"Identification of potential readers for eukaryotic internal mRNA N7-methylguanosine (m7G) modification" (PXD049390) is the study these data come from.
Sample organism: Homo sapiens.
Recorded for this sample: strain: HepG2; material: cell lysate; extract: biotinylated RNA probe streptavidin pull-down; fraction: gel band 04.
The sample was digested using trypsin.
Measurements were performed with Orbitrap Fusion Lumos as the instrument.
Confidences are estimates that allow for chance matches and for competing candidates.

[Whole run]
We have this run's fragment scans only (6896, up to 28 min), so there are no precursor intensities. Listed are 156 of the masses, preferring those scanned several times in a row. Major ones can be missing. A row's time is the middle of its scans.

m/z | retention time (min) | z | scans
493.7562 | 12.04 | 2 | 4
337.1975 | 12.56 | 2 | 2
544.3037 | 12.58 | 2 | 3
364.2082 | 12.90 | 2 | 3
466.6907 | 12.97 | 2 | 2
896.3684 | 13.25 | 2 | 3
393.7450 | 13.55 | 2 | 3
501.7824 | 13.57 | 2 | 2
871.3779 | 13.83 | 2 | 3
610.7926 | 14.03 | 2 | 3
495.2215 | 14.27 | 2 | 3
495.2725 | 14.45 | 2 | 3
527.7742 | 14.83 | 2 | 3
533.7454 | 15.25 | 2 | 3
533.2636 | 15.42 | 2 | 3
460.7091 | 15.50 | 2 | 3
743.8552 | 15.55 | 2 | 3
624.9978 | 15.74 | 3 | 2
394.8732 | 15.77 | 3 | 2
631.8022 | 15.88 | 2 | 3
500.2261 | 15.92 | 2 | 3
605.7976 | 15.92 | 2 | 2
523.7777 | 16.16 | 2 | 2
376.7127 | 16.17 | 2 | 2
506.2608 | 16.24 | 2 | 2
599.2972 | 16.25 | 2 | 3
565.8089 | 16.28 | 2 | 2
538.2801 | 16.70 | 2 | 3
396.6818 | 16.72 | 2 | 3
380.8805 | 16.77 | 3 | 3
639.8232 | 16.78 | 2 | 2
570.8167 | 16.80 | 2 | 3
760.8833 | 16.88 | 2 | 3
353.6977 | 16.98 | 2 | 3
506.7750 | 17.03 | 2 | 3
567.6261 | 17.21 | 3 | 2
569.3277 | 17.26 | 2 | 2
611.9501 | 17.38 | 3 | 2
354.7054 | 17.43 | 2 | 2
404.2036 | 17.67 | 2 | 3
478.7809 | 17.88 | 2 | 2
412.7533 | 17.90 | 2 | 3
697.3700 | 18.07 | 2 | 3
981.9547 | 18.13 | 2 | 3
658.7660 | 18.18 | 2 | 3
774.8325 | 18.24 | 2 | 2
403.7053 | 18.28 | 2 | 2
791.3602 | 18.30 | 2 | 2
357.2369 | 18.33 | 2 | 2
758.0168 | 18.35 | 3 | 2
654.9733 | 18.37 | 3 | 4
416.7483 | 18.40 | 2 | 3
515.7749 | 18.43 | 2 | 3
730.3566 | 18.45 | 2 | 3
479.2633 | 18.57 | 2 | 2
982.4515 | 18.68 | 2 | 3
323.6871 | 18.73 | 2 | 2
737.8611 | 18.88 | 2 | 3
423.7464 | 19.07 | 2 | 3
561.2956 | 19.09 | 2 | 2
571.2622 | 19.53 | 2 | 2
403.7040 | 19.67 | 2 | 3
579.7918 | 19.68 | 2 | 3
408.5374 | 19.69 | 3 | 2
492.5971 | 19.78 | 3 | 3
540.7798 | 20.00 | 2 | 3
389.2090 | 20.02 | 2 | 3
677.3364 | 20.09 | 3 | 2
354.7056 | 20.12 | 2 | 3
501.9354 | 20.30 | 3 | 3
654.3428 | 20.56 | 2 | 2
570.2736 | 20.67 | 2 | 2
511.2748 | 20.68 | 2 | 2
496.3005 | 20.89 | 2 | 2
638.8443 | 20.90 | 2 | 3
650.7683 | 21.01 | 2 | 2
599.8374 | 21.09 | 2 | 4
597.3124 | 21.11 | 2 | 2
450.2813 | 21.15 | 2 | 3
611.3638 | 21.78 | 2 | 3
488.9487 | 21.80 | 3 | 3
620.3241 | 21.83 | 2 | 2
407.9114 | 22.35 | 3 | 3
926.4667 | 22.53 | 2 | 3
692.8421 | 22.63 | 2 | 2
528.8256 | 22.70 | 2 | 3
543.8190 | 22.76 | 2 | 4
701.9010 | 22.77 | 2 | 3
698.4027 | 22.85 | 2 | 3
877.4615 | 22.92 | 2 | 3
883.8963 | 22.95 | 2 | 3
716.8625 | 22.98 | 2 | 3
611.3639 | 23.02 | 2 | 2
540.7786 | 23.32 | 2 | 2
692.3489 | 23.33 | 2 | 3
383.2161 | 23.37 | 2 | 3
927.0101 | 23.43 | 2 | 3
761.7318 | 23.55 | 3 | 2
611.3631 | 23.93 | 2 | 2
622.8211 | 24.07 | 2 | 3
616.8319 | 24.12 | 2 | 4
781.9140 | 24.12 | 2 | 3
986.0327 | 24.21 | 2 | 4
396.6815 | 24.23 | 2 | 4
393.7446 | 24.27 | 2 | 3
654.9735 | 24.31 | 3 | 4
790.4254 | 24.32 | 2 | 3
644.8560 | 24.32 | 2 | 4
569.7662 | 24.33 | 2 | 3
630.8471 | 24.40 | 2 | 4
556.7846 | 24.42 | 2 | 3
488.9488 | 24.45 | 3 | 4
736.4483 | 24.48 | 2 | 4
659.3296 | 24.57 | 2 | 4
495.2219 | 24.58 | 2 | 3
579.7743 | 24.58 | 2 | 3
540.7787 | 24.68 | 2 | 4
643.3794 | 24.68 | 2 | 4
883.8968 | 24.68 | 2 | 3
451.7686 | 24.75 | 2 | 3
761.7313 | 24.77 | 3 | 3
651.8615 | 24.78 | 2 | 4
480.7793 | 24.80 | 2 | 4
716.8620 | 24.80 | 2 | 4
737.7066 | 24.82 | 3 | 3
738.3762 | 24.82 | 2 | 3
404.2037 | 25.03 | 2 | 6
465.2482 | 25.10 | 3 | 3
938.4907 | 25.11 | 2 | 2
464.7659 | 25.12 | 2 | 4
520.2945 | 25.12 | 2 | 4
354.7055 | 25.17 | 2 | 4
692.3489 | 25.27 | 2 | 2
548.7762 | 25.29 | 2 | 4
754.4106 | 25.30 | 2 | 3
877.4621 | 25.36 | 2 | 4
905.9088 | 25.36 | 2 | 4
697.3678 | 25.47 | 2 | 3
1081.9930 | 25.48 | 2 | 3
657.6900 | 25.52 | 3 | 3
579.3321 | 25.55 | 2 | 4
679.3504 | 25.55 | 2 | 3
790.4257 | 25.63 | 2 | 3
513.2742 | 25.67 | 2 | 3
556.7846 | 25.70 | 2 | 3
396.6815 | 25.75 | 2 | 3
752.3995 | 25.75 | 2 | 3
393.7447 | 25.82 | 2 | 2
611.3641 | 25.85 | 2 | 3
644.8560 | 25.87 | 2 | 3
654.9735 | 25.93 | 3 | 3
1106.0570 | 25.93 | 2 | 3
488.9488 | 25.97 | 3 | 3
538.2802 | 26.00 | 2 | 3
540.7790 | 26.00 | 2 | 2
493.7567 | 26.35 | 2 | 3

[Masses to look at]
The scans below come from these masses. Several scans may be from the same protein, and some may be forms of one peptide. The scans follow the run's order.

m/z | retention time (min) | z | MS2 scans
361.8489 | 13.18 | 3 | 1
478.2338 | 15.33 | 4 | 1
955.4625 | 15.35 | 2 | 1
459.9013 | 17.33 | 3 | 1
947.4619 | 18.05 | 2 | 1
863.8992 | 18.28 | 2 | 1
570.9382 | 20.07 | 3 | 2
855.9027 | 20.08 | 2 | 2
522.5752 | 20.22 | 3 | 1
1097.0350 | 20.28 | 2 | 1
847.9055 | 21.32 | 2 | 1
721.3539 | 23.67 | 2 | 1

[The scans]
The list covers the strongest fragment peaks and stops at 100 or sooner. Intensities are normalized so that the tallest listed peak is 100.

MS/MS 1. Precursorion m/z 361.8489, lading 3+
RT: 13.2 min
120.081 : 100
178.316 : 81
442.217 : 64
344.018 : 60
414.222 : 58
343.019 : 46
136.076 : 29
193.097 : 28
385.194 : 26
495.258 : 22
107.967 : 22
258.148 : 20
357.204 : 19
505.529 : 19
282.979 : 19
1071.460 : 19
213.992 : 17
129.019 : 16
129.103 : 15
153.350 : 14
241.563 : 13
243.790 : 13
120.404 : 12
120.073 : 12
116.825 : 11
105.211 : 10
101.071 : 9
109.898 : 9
Annotated peaks:
495.26 → y4
385.19 → b5
442.22 → b6
129.10 → y1-H2O
258.15 → y2-NH3
414.22 → a6
101.07 → imm Q
120.08 → imm F
136.08 → imm Y
Peptide: RGGGGGFGYQK
Confidence: fairly confident, 90%
Not ruled out: n/a

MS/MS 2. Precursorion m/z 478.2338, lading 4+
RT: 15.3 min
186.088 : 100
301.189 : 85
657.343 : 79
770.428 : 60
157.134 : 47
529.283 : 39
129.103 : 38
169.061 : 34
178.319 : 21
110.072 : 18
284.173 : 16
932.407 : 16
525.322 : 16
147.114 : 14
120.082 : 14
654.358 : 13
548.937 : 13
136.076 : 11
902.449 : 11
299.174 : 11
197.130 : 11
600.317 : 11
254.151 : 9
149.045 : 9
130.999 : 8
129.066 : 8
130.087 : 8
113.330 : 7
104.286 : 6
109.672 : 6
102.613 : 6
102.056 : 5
Annotated peaks:
147.11 → y1
284.17 → y2
525.32 → y4
654.36 → y5
902.45 → y7
129.10 → y1-H2O
130.09 → y1-NH3
157.13 → a2
102.06 → imm E
110.07 → imm H
120.08 → imm F
Peptide: AIKEM[Oxidation]GFTNM[Oxidation]TEIQHK
Confidence: fairly confident, 90%
Not ruled out: n/a
Further peaks fit a co-eluting peptide: GQIGAPMPGK (2+, m/z 478.26): b2 186.09, b3 299.17, y3 301.19, y5 529.28, y6 600.32, y7 657.34, y8 770.43

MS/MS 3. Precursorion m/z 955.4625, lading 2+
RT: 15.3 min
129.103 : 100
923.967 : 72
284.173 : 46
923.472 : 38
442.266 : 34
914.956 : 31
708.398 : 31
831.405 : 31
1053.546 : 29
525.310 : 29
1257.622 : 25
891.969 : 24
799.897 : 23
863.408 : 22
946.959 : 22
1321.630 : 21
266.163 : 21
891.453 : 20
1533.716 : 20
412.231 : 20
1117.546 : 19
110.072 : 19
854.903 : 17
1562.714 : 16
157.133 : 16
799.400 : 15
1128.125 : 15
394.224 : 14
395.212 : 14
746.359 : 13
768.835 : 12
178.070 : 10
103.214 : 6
Annotated peaks:
284.17 → y2
412.23 → y3
525.31 → y4
1117.55 → y9
1321.63 → y11
863.41 → y14²⁺
442.27 → b4
129.10 → y1-H2O
266.16 → y2-H2O
394.22 → y3-H2O
1257.62 → y11-CH4SO
1533.72 → y13-CH4SO
831.41 → y14-CH4SO²⁺
854.90 → y14-NH3²⁺
157.13 → a2
946.96 → precursor-NH3²⁺
110.07 → imm H
Peptide: AIKEM[Oxidation]GFTNM[Oxidation]TEIQHK
Confidence: fairly confident, 90%
Not ruled out: n/a

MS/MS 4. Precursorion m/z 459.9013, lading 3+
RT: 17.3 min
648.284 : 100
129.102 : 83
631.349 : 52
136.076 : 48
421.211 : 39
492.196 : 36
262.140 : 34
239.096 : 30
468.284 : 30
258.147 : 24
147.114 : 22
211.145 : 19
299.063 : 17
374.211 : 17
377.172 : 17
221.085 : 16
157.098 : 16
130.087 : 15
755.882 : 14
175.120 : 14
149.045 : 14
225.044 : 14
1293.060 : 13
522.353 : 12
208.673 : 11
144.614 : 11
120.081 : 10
Annotated peaks:
147.11 → y1
262.14 → y2
377.17 → y3
492.20 → y4
648.28 → y6
258.15 → b2
468.28 → b4
631.35 → b5
129.10 → y1-H2O
130.09 → y1-NH3
157.10 → int(VG)
211.15 → int(PL)
374.21 → int(PLY)
136.08 → imm Y
Peptide: KEPLYVGVDDDK
Confidence: confident, 99%
Not ruled out: n/a

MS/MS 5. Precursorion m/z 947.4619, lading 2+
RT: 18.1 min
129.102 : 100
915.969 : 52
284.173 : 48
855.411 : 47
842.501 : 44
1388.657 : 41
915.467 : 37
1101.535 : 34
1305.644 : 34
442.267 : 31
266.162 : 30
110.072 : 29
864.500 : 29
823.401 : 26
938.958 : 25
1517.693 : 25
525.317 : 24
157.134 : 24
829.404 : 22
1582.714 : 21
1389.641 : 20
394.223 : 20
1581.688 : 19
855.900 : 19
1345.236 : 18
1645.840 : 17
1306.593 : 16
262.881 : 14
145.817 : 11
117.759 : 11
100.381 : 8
Relative to scan 3, the neutral mass is about 16.00 Da lighter. Recurring here: scan 3's b4, y2 and y4. Moved by the same mass, divided by the ion's charge: scan 3's y9 to 1101.54, y11 to 1305.64, y14²⁺ to 855.41.
Annotated peaks:
284.17 → y2
525.32 → y4
1101.54 → y9
1305.64 → y11
1581.69 → y13
855.41 → y14²⁺
442.27 → b4
129.10 → y1-H2O
266.16 → y2-H2O
394.22 → y3-H2O
823.40 → y14-CH4SO²⁺
157.13 → a2
915.47 → precursor-CH4SO²⁺
938.96 → precursor-NH3²⁺
110.07 → imm H
915.97 → precursor-CH4SO²⁺ iso1
Peptide: AIKEM[Oxidation]GFTNMTEIQHK
Confidence: fairly confident, 90%
Not ruled out: n/a

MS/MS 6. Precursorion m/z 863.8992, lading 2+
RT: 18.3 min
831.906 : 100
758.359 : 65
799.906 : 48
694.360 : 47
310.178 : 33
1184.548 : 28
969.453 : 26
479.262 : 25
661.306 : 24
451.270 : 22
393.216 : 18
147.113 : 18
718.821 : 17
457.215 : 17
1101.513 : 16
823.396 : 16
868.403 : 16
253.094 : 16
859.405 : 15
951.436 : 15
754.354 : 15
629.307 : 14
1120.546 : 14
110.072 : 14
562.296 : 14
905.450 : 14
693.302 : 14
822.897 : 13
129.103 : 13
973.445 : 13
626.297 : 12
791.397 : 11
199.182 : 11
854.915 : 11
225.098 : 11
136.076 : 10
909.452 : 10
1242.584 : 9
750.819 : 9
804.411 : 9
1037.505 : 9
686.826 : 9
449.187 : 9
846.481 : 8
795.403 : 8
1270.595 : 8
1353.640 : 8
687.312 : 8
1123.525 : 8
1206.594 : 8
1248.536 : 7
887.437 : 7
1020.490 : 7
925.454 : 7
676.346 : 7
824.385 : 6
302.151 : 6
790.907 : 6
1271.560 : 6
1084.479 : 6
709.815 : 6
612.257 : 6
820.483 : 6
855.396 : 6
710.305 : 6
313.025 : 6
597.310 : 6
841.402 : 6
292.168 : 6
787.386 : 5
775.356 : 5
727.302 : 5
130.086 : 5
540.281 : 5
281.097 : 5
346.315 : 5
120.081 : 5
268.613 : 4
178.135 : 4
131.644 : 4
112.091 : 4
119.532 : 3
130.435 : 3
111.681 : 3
Annotated peaks:
147.11 → y1
310.18 → y2
457.22 → y3
661.31 → y5
758.36 → y6
859.41 → y7
973.45 → y8
1101.51 → y9
1248.54 → y10
693.30 → y11²⁺
750.82 → y12²⁺
479.26 → b4
626.30 → b5
754.35 → b6
868.40 → b7
969.45 → b8
1123.53 → b10
1270.60 → b11
129.10 → y1-H2O
130.09 → y1-NH3
292.17 → y2-H2O
393.22 → y3-CH4SO
540.28 → y4-CH4SO
597.31 → y5-CH4SO
694.36 → y6-CH4SO
795.40 → y7-CH4SO
841.40 → y7-H2O
909.45 → y8-CH4SO
1037.51 → y9-CH4SO
1084.48 → y9-NH3
1184.55 → y10-CH4SO
718.82 → y12-CH4SO²⁺
562.30 → b5-CH4SO
905.45 → b8-CH4SO
951.44 → b8-H2O
1206.59 → b11-CH4SO
1353.64 → b12-CH4SO
199.18 → a2
451.27 → a4
831.91 → precursor-CH4SO²⁺
855.40 → precursor-NH3²⁺
302.15 → int(PGF)
449.19 → int(PGFM[Oxidation])
110.07 → imm H
120.08 → imm F
136.08 → imm Y
Peptide: LLDHM[Oxidation]QNTPGFM[Oxidation]YK
Confidence: confident, 99%
Not ruled out: n/a

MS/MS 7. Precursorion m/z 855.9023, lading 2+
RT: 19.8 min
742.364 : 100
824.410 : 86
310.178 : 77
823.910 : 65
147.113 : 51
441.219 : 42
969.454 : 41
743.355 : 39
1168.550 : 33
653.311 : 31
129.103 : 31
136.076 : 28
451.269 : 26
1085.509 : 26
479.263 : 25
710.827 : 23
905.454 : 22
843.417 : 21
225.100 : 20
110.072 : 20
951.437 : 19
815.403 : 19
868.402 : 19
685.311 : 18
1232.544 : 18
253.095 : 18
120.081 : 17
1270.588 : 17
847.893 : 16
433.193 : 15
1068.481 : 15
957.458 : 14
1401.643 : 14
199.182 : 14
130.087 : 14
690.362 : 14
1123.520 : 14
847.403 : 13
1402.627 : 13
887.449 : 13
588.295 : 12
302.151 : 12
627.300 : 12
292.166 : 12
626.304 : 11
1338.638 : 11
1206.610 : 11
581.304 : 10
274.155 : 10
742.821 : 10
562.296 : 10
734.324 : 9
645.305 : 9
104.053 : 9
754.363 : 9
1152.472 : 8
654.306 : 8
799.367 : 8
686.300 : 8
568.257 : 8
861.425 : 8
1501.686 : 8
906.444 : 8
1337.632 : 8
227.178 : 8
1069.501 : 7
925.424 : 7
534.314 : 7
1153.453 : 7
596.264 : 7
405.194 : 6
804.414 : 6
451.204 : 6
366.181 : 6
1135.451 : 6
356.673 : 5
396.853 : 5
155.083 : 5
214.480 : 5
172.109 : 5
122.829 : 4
Relative to scan 6, this peptide measures about 15.99 Da lighter. The peaks in common include that scan's b5, b6, b7, b8, b10, b11, y1 and y2. Moved by the same mass: that scan's y3 to 441.22, y5 to 645.31, y6 to 742.36, y7 to 843.42, y8 to 957.46.
Annotated peaks:
147.11 → y1
310.18 → y2
441.22 → y3
588.30 → y4
645.31 → y5
742.36 → y6
843.42 → y7
957.46 → y8
1085.51 → y9
1232.54 → y10
685.31 → y11²⁺
742.82 → y12²⁺
799.37 → y13²⁺
227.18 → b2
479.26 → b4
626.30 → b5
754.36 → b6
868.40 → b7
969.45 → b8
1123.52 → b10
1270.59 → b11
1401.64 → b12
129.10 → y1-H2O
130.09 → y1-NH3
292.17 → y2-H2O
1068.48 → y9-NH3
1168.55 → y10-CH4SO
653.31 → y11-CH4SO²⁺
710.83 → y12-CH4SO²⁺
734.32 → y12-NH3²⁺
690.36 → b6-CH4SO
905.45 → b8-CH4SO
951.44 → b8-H2O
627.30 → b11-NH3²⁺
1337.63 → b12-CH4SO
199.18 → a2
451.27 → a4
823.91 → precursor-CH4SO²⁺
847.40 → precursor-NH3²⁺
155.08 → int(PG)
225.10 → int(DH-CO)
253.10 → int(DH)
302.15 → int(PGF)
366.18 → int(LDH)
433.19 → int(PGFM)
104.05 → imm M
110.07 → imm H
120.08 → imm F
136.08 → imm Y
824.41 → precursor-CH4SO²⁺ iso1
1338.64 → b12-CH4SO iso1
Peptide: LLDHM[Oxidation]QNTPGFMYK
Confidence: confident, 99%
Not ruled out: n/a

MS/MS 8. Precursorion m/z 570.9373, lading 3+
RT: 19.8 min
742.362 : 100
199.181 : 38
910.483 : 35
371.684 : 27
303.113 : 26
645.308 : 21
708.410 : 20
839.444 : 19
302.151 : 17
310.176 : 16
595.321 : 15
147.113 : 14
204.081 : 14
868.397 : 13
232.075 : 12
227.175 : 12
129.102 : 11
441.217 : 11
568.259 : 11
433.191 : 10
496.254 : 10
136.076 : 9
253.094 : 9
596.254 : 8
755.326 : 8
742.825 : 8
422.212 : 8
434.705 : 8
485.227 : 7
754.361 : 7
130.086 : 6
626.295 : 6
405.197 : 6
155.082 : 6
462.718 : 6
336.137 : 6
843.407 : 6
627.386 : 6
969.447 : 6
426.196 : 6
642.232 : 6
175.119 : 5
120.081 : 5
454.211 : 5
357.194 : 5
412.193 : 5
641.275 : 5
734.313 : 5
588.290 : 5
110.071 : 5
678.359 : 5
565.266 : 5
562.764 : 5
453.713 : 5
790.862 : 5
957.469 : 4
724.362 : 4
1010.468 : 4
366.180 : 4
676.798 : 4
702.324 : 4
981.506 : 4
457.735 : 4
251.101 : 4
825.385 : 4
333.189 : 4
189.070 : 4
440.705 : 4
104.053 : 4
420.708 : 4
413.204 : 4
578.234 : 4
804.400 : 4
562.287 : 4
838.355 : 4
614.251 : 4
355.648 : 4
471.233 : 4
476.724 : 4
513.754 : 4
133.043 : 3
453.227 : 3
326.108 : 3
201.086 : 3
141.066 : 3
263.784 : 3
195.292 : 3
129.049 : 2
Same neutral mass as scan 7, at another charge and at about the same time. Recurring here: that scan's y1, y2, y3, y4, y5, y6, y7 and y12²⁺.
Annotated peaks:
147.11 → y1
310.18 → y2
441.22 → y3
588.29 → y4
645.31 → y5
742.36 → y6
371.68 → y6²⁺
843.41 → y7
422.21 → y7²⁺
742.83 → y12²⁺
227.18 → b2
626.30 → b5
754.36 → b6
868.40 → b7
434.71 → b7²⁺
969.45 → b8
485.23 → b8²⁺
129.10 → y1-H2O
130.09 → y1-NH3
413.20 → y7-H2O²⁺
676.80 → y11-NH3²⁺
734.31 → y12-NH3²⁺
804.40 → b7-CH4SO
426.20 → b7-NH3²⁺
199.18 → a2
565.27 → precursor-NH3³⁺
155.08 → int(PG)
253.09 → int(DH)
302.15 → int(PGF)
336.14 → int(GFM)
366.18 → int(LDH)
433.19 → int(PGFM)
596.25 → int(PGFMY)
104.05 → imm M
110.07 → imm H
120.08 → imm F
136.08 → imm Y
Peptide: LLDHM[Oxidation]QNTPGFMYK
Confidence: confident, 99%
Not ruled out: n/a

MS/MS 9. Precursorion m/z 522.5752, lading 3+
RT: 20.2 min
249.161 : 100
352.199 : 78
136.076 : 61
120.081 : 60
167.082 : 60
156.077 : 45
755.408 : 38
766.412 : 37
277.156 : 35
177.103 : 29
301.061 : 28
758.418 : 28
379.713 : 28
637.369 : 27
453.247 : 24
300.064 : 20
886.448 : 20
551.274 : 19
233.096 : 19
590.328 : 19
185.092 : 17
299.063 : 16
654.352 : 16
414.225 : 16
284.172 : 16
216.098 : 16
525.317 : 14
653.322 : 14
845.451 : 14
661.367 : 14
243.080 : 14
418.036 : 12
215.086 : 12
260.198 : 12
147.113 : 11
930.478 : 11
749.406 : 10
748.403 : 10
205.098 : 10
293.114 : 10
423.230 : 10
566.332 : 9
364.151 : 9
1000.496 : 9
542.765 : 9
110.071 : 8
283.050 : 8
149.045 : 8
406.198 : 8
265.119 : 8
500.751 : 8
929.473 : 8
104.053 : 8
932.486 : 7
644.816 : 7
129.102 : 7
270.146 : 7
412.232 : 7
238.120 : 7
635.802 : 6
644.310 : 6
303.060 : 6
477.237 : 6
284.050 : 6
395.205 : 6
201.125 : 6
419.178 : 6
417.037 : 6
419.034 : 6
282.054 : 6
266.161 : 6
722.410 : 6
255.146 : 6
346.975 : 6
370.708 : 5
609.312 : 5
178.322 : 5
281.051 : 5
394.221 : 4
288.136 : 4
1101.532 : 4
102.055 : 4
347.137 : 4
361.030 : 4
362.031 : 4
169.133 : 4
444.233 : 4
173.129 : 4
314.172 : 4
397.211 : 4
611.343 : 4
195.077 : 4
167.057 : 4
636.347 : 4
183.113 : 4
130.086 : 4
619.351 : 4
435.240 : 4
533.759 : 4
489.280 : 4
Against scan 5, the neutral mass is about 328.21 Da lighter. The peaks in common include scan 5's y2, y4 and y9.
Annotated peaks:
147.11 → y1
284.17 → y2
412.23 → y3
525.32 → y4
654.35 → y5
755.41 → y6
886.45 → y7
1000.50 → y8
500.75 → y8²⁺
1101.53 → y9
551.27 → y9²⁺
653.32 → y11²⁺
129.10 → y1-H2O
130.09 → y1-NH3
266.16 → y2-H2O
394.22 → y3-H2O
395.21 → y3-NH3
636.35 → y5-H2O
542.77 → y9-NH3²⁺
644.31 → y11-H2O²⁺
243.08 → b2-H2O
102.06 → a1
233.10 → a2
347.14 → int(TNM)
104.05 → imm M
110.07 → imm H
120.08 → imm F
644.82 → y11-H2O²⁺ iso1
Peptide: EMGFTNMTEIQHK
Confidence: confident, 99%
Not ruled out: n/a
Further peaks fit a co-eluting peptide: LYEALTPVH (2+, m/z 521.78): y1 156.08, y2 255.15, b2 277.16, y3 352.20, b3 406.20, y4 453.25, b4 477.24, y5 566.33, y6 637.37, y7 766.41, y8 929.47

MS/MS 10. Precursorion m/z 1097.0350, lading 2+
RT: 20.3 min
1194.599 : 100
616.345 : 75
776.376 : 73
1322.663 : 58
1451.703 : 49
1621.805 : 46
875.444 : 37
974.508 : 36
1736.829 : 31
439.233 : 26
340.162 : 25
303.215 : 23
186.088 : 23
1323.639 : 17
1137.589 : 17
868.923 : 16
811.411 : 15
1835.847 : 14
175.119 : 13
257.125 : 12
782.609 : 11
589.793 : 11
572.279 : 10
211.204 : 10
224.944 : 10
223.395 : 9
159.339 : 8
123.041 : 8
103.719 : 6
Annotated peaks:
175.12 → y1
303.22 → y2
616.35 → y5
776.38 → y6
875.44 → y7
974.51 → y8
1194.60 → y10
1322.66 → y11
1451.70 → y12
1621.81 → y14
811.41 → y14²⁺
1736.83 → y15
868.92 → y15²⁺
186.09 → b2
257.13 → b3
340.16 → b4-H2O
439.23 → b5-H2O
Peptide: ANATVDGLEQGYVVC[Carbamidomethyl]PSEKR
Confidence: confident, 99%
Not ruled out: n/a

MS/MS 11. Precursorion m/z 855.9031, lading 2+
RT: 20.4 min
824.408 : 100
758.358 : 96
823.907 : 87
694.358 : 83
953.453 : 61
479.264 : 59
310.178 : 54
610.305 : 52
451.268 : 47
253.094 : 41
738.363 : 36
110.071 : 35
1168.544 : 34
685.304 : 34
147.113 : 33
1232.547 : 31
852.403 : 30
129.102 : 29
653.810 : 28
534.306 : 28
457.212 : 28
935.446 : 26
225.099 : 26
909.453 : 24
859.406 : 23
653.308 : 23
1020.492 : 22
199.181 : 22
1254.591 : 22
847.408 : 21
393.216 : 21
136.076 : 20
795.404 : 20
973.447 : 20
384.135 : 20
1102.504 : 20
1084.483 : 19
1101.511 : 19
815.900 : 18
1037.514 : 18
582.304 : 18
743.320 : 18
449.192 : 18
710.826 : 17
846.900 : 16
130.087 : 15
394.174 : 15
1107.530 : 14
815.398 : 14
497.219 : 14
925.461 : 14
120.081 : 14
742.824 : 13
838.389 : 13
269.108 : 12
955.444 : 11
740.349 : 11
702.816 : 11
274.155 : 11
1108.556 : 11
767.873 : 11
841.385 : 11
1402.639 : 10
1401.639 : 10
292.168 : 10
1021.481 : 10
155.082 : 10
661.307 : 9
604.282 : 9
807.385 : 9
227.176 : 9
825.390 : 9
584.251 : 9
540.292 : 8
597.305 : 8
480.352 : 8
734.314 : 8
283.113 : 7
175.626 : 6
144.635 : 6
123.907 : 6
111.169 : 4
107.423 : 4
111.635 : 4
Same neutral mass as scan 8, at another charge. A modification may sit on another residue here, which would move the fragments between the two sites. The peaks in common include that scan's b2, y1, y2 and y12²⁺.
Annotated peaks:
147.11 → y1
310.18 → y2
457.21 → y3
604.28 → y4
661.31 → y5
758.36 → y6
859.41 → y7
973.45 → y8
1101.51 → y9
1232.55 → y10
685.30 → y11²⁺
742.82 → y12²⁺
227.18 → b2
479.26 → b4
610.31 → b5
738.36 → b6
852.40 → b7
953.45 → b8
1107.53 → b10
1254.59 → b11
1401.64 → b12
129.10 → y1-H2O
130.09 → y1-NH3
292.17 → y2-H2O
393.22 → y3-CH4SO
597.31 → y5-CH4SO
694.36 → y6-CH4SO
795.40 → y7-CH4SO
841.39 → y7-H2O
909.45 → y8-CH4SO
955.44 → y8-H2O
1037.51 → y9-CH4SO
1084.48 → y9-NH3
1168.54 → y10-CH4SO
653.31 → y11-CH4SO²⁺
710.83 → y12-CH4SO²⁺
734.31 → y12-NH3²⁺
935.45 → b8-H2O
199.18 → a2
451.27 → a4
824.41 → a7
925.46 → a8
823.91 → precursor-CH4SO²⁺
846.90 → precursor-H2O²⁺
155.08 → int(PG)
225.10 → int(DH-CO)
253.09 → int(DH)
269.11 → int(HM)
384.14 → int(DHM)
497.22 → int(LDHM)
110.07 → imm H
120.08 → imm F
136.08 → imm Y
653.81 → y11-CH4SO²⁺ iso1
743.32 → y12²⁺ iso1
847.41 → precursor-H2O²⁺ iso1
1402.64 → b12 iso1
Peptide: LLDHMQNTPGFM[Oxidation]YK
Confidence: confident, 99%
Not ruled out: n/a

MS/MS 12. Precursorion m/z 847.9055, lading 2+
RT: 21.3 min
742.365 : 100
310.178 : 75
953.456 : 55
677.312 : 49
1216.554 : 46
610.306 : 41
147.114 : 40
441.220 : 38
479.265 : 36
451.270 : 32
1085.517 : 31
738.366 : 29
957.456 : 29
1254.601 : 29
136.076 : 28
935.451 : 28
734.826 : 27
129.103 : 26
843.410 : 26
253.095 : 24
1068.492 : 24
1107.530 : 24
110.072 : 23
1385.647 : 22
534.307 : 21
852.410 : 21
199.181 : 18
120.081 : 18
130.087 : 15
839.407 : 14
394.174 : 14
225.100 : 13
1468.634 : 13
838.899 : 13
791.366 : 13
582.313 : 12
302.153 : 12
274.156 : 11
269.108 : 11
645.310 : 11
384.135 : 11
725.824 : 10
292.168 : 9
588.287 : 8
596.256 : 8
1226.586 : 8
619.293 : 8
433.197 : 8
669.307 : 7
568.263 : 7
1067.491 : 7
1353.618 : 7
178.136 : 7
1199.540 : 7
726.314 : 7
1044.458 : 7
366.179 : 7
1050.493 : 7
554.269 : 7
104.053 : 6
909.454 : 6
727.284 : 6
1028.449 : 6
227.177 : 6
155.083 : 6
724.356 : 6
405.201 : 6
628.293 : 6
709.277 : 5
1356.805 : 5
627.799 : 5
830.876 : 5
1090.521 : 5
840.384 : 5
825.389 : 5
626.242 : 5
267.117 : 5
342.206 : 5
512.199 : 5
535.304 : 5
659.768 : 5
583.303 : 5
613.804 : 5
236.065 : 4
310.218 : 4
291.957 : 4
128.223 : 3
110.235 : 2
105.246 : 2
Relative to scan 7, this peptide measures about 15.99 Da lighter. Recurring here: that scan's y2, y3, y4, y5, y6, y7, y8 and y9. Moved by the same mass: scan 7's b5 to 610.31, b6 to 738.37, b7 to 852.41, b8 to 953.46, b10 to 1107.53.
Annotated peaks:
147.11 → y1
310.18 → y2
441.22 → y3
588.29 → y4
645.31 → y5
742.37 → y6
843.41 → y7
957.46 → y8
1085.52 → y9
1216.55 → y10
1353.62 → y11
677.31 → y11²⁺
1468.63 → y12
734.83 → y12²⁺
791.37 → y13²⁺
227.18 → b2
342.21 → b3
479.27 → b4
610.31 → b5
738.37 → b6
852.41 → b7
953.46 → b8
1107.53 → b10
554.27 → b10²⁺
1254.60 → b11
627.80 → b11²⁺
1385.65 → b12
129.10 → y1-H2O
130.09 → y1-NH3
292.17 → y2-H2O
1068.49 → y9-NH3
1199.54 → y10-NH3
725.82 → y12-H2O²⁺
726.31 → y12-NH3²⁺
935.45 → b8-H2O
619.29 → b11-NH3²⁺
199.18 → a2
451.27 → a4
582.31 → a5
838.90 → precursor-H2O²⁺
155.08 → int(PG)
225.10 → int(DH-CO)
253.10 → int(DH)
269.11 → int(HM)
302.15 → int(PGF)
366.18 → int(LDH)
384.14 → int(DHM)
512.20 → int(DHMQ)
596.26 → int(PGFMY)
104.05 → imm M
110.07 → imm H
120.08 → imm F
136.08 → imm Y
839.41 → precursor-H2O²⁺ iso1
Peptide: LLDHMQNTPGFMYK
Confidence: confident, 99%
Not ruled out: n/a

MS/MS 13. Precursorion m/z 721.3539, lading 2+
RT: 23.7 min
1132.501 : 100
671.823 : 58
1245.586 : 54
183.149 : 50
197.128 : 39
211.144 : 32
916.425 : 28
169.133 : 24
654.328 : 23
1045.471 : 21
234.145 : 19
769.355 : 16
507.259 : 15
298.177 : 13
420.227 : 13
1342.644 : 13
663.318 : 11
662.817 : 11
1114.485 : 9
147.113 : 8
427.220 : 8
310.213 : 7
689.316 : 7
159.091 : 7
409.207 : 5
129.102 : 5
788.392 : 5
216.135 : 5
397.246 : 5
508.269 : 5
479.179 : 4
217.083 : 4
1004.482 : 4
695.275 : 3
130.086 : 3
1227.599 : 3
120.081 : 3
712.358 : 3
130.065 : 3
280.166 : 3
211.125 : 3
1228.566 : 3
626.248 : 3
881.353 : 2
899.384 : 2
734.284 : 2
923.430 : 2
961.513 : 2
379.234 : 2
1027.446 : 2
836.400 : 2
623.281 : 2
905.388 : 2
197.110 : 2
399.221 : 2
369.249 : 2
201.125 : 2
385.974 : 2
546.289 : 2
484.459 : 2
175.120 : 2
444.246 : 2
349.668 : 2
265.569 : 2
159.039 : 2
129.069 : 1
Annotated peaks:
147.11 → y1
234.15 → y2
420.23 → y3
507.26 → y4
654.33 → y5
769.36 → y6
916.43 → y7
1045.47 → y8
1132.50 → y9
1245.59 → y10
1342.64 → y11
671.82 → y11²⁺
197.13 → b2
310.21 → b3
397.25 → b4
788.39 → b7
129.10 → y1-H2O
130.09 → y1-NH3
216.14 → y2-H2O
899.38 → y7-NH3
1027.45 → y8-H2O
1114.49 → y9-H2O
1228.57 → y10-NH3
662.82 → y11-H2O²⁺
663.32 → y11-NH3²⁺
379.23 → b4-H2O
1004.48 → b9-H2O
169.13 → a2
369.25 → a4
712.36 → precursor-H2O²⁺
183.15 → int(PL-CO)
201.13 → int(LS)
211.14 → int(PL)
217.08 → int(SE)
280.17 → int(PLS-H2O)
298.18 → int(PLS)
427.22 → int(PLSE)
479.18 → int(SEFD)
689.32 → int(PLSEFD)
120.08 → imm F
159.09 → imm W
Peptide: VPLSEFDFSWSK
Confidence: confident, 99%
Not ruled out: n/a

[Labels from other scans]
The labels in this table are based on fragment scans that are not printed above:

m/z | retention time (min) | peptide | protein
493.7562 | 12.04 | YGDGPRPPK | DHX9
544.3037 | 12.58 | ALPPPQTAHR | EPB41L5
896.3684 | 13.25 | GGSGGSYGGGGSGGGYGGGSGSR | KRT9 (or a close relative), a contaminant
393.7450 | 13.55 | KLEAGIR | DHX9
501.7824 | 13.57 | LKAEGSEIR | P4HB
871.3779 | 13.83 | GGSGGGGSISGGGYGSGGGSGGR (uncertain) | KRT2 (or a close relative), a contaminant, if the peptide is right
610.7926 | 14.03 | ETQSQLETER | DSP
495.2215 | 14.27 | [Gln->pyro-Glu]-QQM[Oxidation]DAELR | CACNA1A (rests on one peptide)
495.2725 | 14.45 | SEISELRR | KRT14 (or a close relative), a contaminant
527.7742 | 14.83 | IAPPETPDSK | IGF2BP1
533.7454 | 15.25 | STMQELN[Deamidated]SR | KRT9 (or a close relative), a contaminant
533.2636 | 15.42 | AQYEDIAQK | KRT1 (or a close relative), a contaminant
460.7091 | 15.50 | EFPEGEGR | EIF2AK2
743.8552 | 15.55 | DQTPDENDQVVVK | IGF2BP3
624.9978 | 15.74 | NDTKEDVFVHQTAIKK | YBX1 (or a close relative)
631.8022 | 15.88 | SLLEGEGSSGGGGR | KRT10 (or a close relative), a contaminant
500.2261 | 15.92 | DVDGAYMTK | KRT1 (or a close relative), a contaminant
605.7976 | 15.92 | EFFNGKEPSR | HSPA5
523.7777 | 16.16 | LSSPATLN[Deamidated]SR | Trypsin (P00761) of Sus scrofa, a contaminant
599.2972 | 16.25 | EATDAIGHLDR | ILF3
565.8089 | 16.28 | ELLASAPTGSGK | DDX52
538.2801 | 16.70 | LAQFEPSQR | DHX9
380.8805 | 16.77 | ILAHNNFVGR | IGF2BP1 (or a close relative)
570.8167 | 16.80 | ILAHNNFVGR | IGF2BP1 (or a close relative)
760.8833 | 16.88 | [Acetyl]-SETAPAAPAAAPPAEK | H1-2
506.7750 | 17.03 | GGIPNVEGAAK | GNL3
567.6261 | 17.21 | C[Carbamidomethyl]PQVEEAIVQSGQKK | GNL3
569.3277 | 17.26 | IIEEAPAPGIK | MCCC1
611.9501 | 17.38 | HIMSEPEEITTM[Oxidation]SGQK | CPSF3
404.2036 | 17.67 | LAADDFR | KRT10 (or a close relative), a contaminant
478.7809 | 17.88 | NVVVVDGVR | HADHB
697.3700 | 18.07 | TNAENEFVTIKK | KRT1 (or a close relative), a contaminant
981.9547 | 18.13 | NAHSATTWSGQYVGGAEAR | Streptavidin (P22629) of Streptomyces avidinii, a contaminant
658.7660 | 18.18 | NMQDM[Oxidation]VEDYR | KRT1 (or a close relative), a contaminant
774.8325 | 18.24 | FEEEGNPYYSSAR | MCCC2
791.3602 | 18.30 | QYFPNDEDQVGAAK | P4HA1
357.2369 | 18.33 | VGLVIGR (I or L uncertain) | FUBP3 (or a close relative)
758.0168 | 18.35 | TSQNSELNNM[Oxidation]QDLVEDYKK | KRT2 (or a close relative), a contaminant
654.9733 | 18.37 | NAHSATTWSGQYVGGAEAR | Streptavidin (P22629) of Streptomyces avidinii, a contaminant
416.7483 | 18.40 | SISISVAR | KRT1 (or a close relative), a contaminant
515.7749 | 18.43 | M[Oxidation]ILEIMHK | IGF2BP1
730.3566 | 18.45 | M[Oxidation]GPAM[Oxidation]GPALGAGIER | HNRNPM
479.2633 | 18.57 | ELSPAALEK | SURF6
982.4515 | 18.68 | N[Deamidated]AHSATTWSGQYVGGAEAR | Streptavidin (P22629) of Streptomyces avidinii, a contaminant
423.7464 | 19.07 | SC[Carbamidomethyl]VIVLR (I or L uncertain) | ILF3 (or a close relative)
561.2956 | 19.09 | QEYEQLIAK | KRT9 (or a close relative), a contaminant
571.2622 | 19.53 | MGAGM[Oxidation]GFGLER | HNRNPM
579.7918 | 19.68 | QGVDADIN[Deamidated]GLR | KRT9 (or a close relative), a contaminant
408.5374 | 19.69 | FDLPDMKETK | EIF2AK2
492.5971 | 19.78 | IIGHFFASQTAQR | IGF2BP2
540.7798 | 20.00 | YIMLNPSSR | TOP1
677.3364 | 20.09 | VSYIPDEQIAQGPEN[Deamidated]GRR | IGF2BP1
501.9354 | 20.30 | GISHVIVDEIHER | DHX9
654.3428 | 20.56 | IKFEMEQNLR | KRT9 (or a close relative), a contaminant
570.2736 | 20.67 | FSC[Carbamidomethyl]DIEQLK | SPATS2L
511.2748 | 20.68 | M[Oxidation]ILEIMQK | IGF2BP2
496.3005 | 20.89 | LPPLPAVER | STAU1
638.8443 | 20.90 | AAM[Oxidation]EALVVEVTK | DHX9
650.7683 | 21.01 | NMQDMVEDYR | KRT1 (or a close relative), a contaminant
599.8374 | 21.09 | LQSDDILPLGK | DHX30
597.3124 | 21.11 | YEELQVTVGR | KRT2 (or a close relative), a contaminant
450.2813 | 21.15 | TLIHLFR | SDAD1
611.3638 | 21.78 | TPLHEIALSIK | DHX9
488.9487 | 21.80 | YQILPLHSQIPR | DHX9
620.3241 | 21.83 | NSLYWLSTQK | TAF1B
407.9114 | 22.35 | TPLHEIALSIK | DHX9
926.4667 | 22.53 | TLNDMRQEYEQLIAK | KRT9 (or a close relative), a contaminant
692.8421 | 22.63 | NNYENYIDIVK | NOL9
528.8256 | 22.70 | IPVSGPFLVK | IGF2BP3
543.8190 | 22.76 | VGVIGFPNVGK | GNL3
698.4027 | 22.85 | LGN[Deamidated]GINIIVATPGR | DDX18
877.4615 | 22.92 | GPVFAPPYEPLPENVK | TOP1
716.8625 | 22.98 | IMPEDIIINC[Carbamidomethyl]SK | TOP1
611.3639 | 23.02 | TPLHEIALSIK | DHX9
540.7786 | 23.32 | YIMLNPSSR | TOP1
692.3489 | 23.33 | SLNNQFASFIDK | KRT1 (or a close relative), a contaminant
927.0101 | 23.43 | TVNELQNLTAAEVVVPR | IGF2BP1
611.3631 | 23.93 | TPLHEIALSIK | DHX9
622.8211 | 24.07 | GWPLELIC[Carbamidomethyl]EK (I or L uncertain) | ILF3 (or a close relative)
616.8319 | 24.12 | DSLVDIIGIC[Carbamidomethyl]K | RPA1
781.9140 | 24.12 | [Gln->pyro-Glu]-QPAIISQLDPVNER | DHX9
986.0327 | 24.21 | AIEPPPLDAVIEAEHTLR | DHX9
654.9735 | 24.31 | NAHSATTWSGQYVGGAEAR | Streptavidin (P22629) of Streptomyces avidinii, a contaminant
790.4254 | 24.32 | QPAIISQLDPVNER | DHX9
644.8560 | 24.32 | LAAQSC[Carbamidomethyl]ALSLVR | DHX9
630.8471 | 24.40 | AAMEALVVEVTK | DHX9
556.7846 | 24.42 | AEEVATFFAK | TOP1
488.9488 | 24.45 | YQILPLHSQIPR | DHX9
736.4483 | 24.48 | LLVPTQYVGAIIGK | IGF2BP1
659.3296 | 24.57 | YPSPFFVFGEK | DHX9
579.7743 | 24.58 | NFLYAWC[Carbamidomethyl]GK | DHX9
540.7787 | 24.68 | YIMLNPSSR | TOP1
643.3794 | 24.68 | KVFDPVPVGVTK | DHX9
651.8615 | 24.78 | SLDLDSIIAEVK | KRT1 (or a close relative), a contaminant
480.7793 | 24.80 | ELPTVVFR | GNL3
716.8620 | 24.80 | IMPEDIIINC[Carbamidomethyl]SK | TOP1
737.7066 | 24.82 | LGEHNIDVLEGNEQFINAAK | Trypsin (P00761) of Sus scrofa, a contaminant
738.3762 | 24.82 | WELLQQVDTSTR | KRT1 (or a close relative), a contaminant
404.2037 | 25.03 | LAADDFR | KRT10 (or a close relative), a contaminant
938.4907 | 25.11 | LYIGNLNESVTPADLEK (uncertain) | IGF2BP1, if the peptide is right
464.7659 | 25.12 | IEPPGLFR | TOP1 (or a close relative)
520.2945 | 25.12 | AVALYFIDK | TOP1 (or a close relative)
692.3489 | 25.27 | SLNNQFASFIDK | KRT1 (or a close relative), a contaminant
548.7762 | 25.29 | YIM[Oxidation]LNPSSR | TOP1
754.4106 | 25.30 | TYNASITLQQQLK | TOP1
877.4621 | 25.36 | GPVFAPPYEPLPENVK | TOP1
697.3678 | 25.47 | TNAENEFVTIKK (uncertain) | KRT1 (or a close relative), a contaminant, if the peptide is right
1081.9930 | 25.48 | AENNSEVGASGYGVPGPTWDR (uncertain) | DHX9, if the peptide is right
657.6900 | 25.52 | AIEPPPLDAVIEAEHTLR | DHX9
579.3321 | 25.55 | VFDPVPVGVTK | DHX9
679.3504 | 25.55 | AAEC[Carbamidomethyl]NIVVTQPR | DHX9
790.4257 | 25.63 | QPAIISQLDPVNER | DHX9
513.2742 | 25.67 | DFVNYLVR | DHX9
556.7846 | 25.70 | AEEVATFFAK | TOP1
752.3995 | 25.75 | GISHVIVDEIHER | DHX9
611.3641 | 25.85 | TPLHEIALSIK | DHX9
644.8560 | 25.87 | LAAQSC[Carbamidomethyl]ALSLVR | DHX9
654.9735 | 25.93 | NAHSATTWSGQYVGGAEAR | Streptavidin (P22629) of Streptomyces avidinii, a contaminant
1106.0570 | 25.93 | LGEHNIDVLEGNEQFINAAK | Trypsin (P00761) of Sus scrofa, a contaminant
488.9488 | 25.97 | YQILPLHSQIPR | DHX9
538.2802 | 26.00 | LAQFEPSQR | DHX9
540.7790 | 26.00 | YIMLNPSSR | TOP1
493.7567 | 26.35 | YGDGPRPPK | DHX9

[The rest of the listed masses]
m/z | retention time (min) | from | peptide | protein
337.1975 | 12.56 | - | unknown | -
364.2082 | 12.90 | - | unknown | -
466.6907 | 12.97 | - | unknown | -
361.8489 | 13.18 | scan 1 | RGGGGGFGYQK | DDX18
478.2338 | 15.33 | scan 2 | AIKEM[Oxidation]GFTNM[Oxidation]TEIQHK | DDX18
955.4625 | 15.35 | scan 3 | AIKEM[Oxidation]GFTNM[Oxidation]TEIQHK | DDX18
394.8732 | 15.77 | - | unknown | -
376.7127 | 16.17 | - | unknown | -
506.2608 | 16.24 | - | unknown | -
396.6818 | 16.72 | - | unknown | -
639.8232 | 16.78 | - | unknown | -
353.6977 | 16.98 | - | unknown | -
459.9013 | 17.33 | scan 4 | KEPLYVGVDDDK | DDX18
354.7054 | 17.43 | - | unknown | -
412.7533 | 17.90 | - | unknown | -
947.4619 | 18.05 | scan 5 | AIKEM[Oxidation]GFTNMTEIQHK | DDX18
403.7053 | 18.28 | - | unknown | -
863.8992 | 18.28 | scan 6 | LLDHM[Oxidation]QNTPGFM[Oxidation]YK | DDX18
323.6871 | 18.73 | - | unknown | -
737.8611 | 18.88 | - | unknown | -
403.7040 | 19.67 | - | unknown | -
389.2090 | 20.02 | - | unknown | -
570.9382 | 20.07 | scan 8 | LLDHM[Oxidation]QNTPGFMYK | DDX18
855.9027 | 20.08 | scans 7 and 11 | LLDHMQNTPGFM[Oxidation]YK | DDX18
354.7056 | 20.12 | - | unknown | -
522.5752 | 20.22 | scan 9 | EMGFTNMTEIQHK | DDX18
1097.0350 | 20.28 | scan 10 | ANATVDGLEQGYVVC[Carbamidomethyl]PSEKR | DDX18
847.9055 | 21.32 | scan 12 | LLDHMQNTPGFMYK | DDX18
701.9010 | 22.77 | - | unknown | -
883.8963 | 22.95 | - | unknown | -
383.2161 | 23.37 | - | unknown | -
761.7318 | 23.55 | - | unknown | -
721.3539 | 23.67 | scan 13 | VPLSEFDFSWSK | DDX18
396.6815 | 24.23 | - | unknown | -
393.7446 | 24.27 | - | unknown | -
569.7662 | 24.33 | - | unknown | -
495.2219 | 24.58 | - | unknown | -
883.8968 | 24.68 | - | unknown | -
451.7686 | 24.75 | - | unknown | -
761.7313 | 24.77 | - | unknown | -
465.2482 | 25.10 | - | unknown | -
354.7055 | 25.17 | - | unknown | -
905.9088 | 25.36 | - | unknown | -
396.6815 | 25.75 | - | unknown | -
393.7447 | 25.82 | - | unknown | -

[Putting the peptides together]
- Scans 1, 2, 3, 4, 5, 6, 7, 8, 9, 10, 11, 12 and 13: 7 peptides of ATP-dependent RNA helicase DDX18 (DDX18, Q9NVP1). These scans cover residues 193-208, 312-325, 381-412, 546-557 and 635-645 of its 670 residues.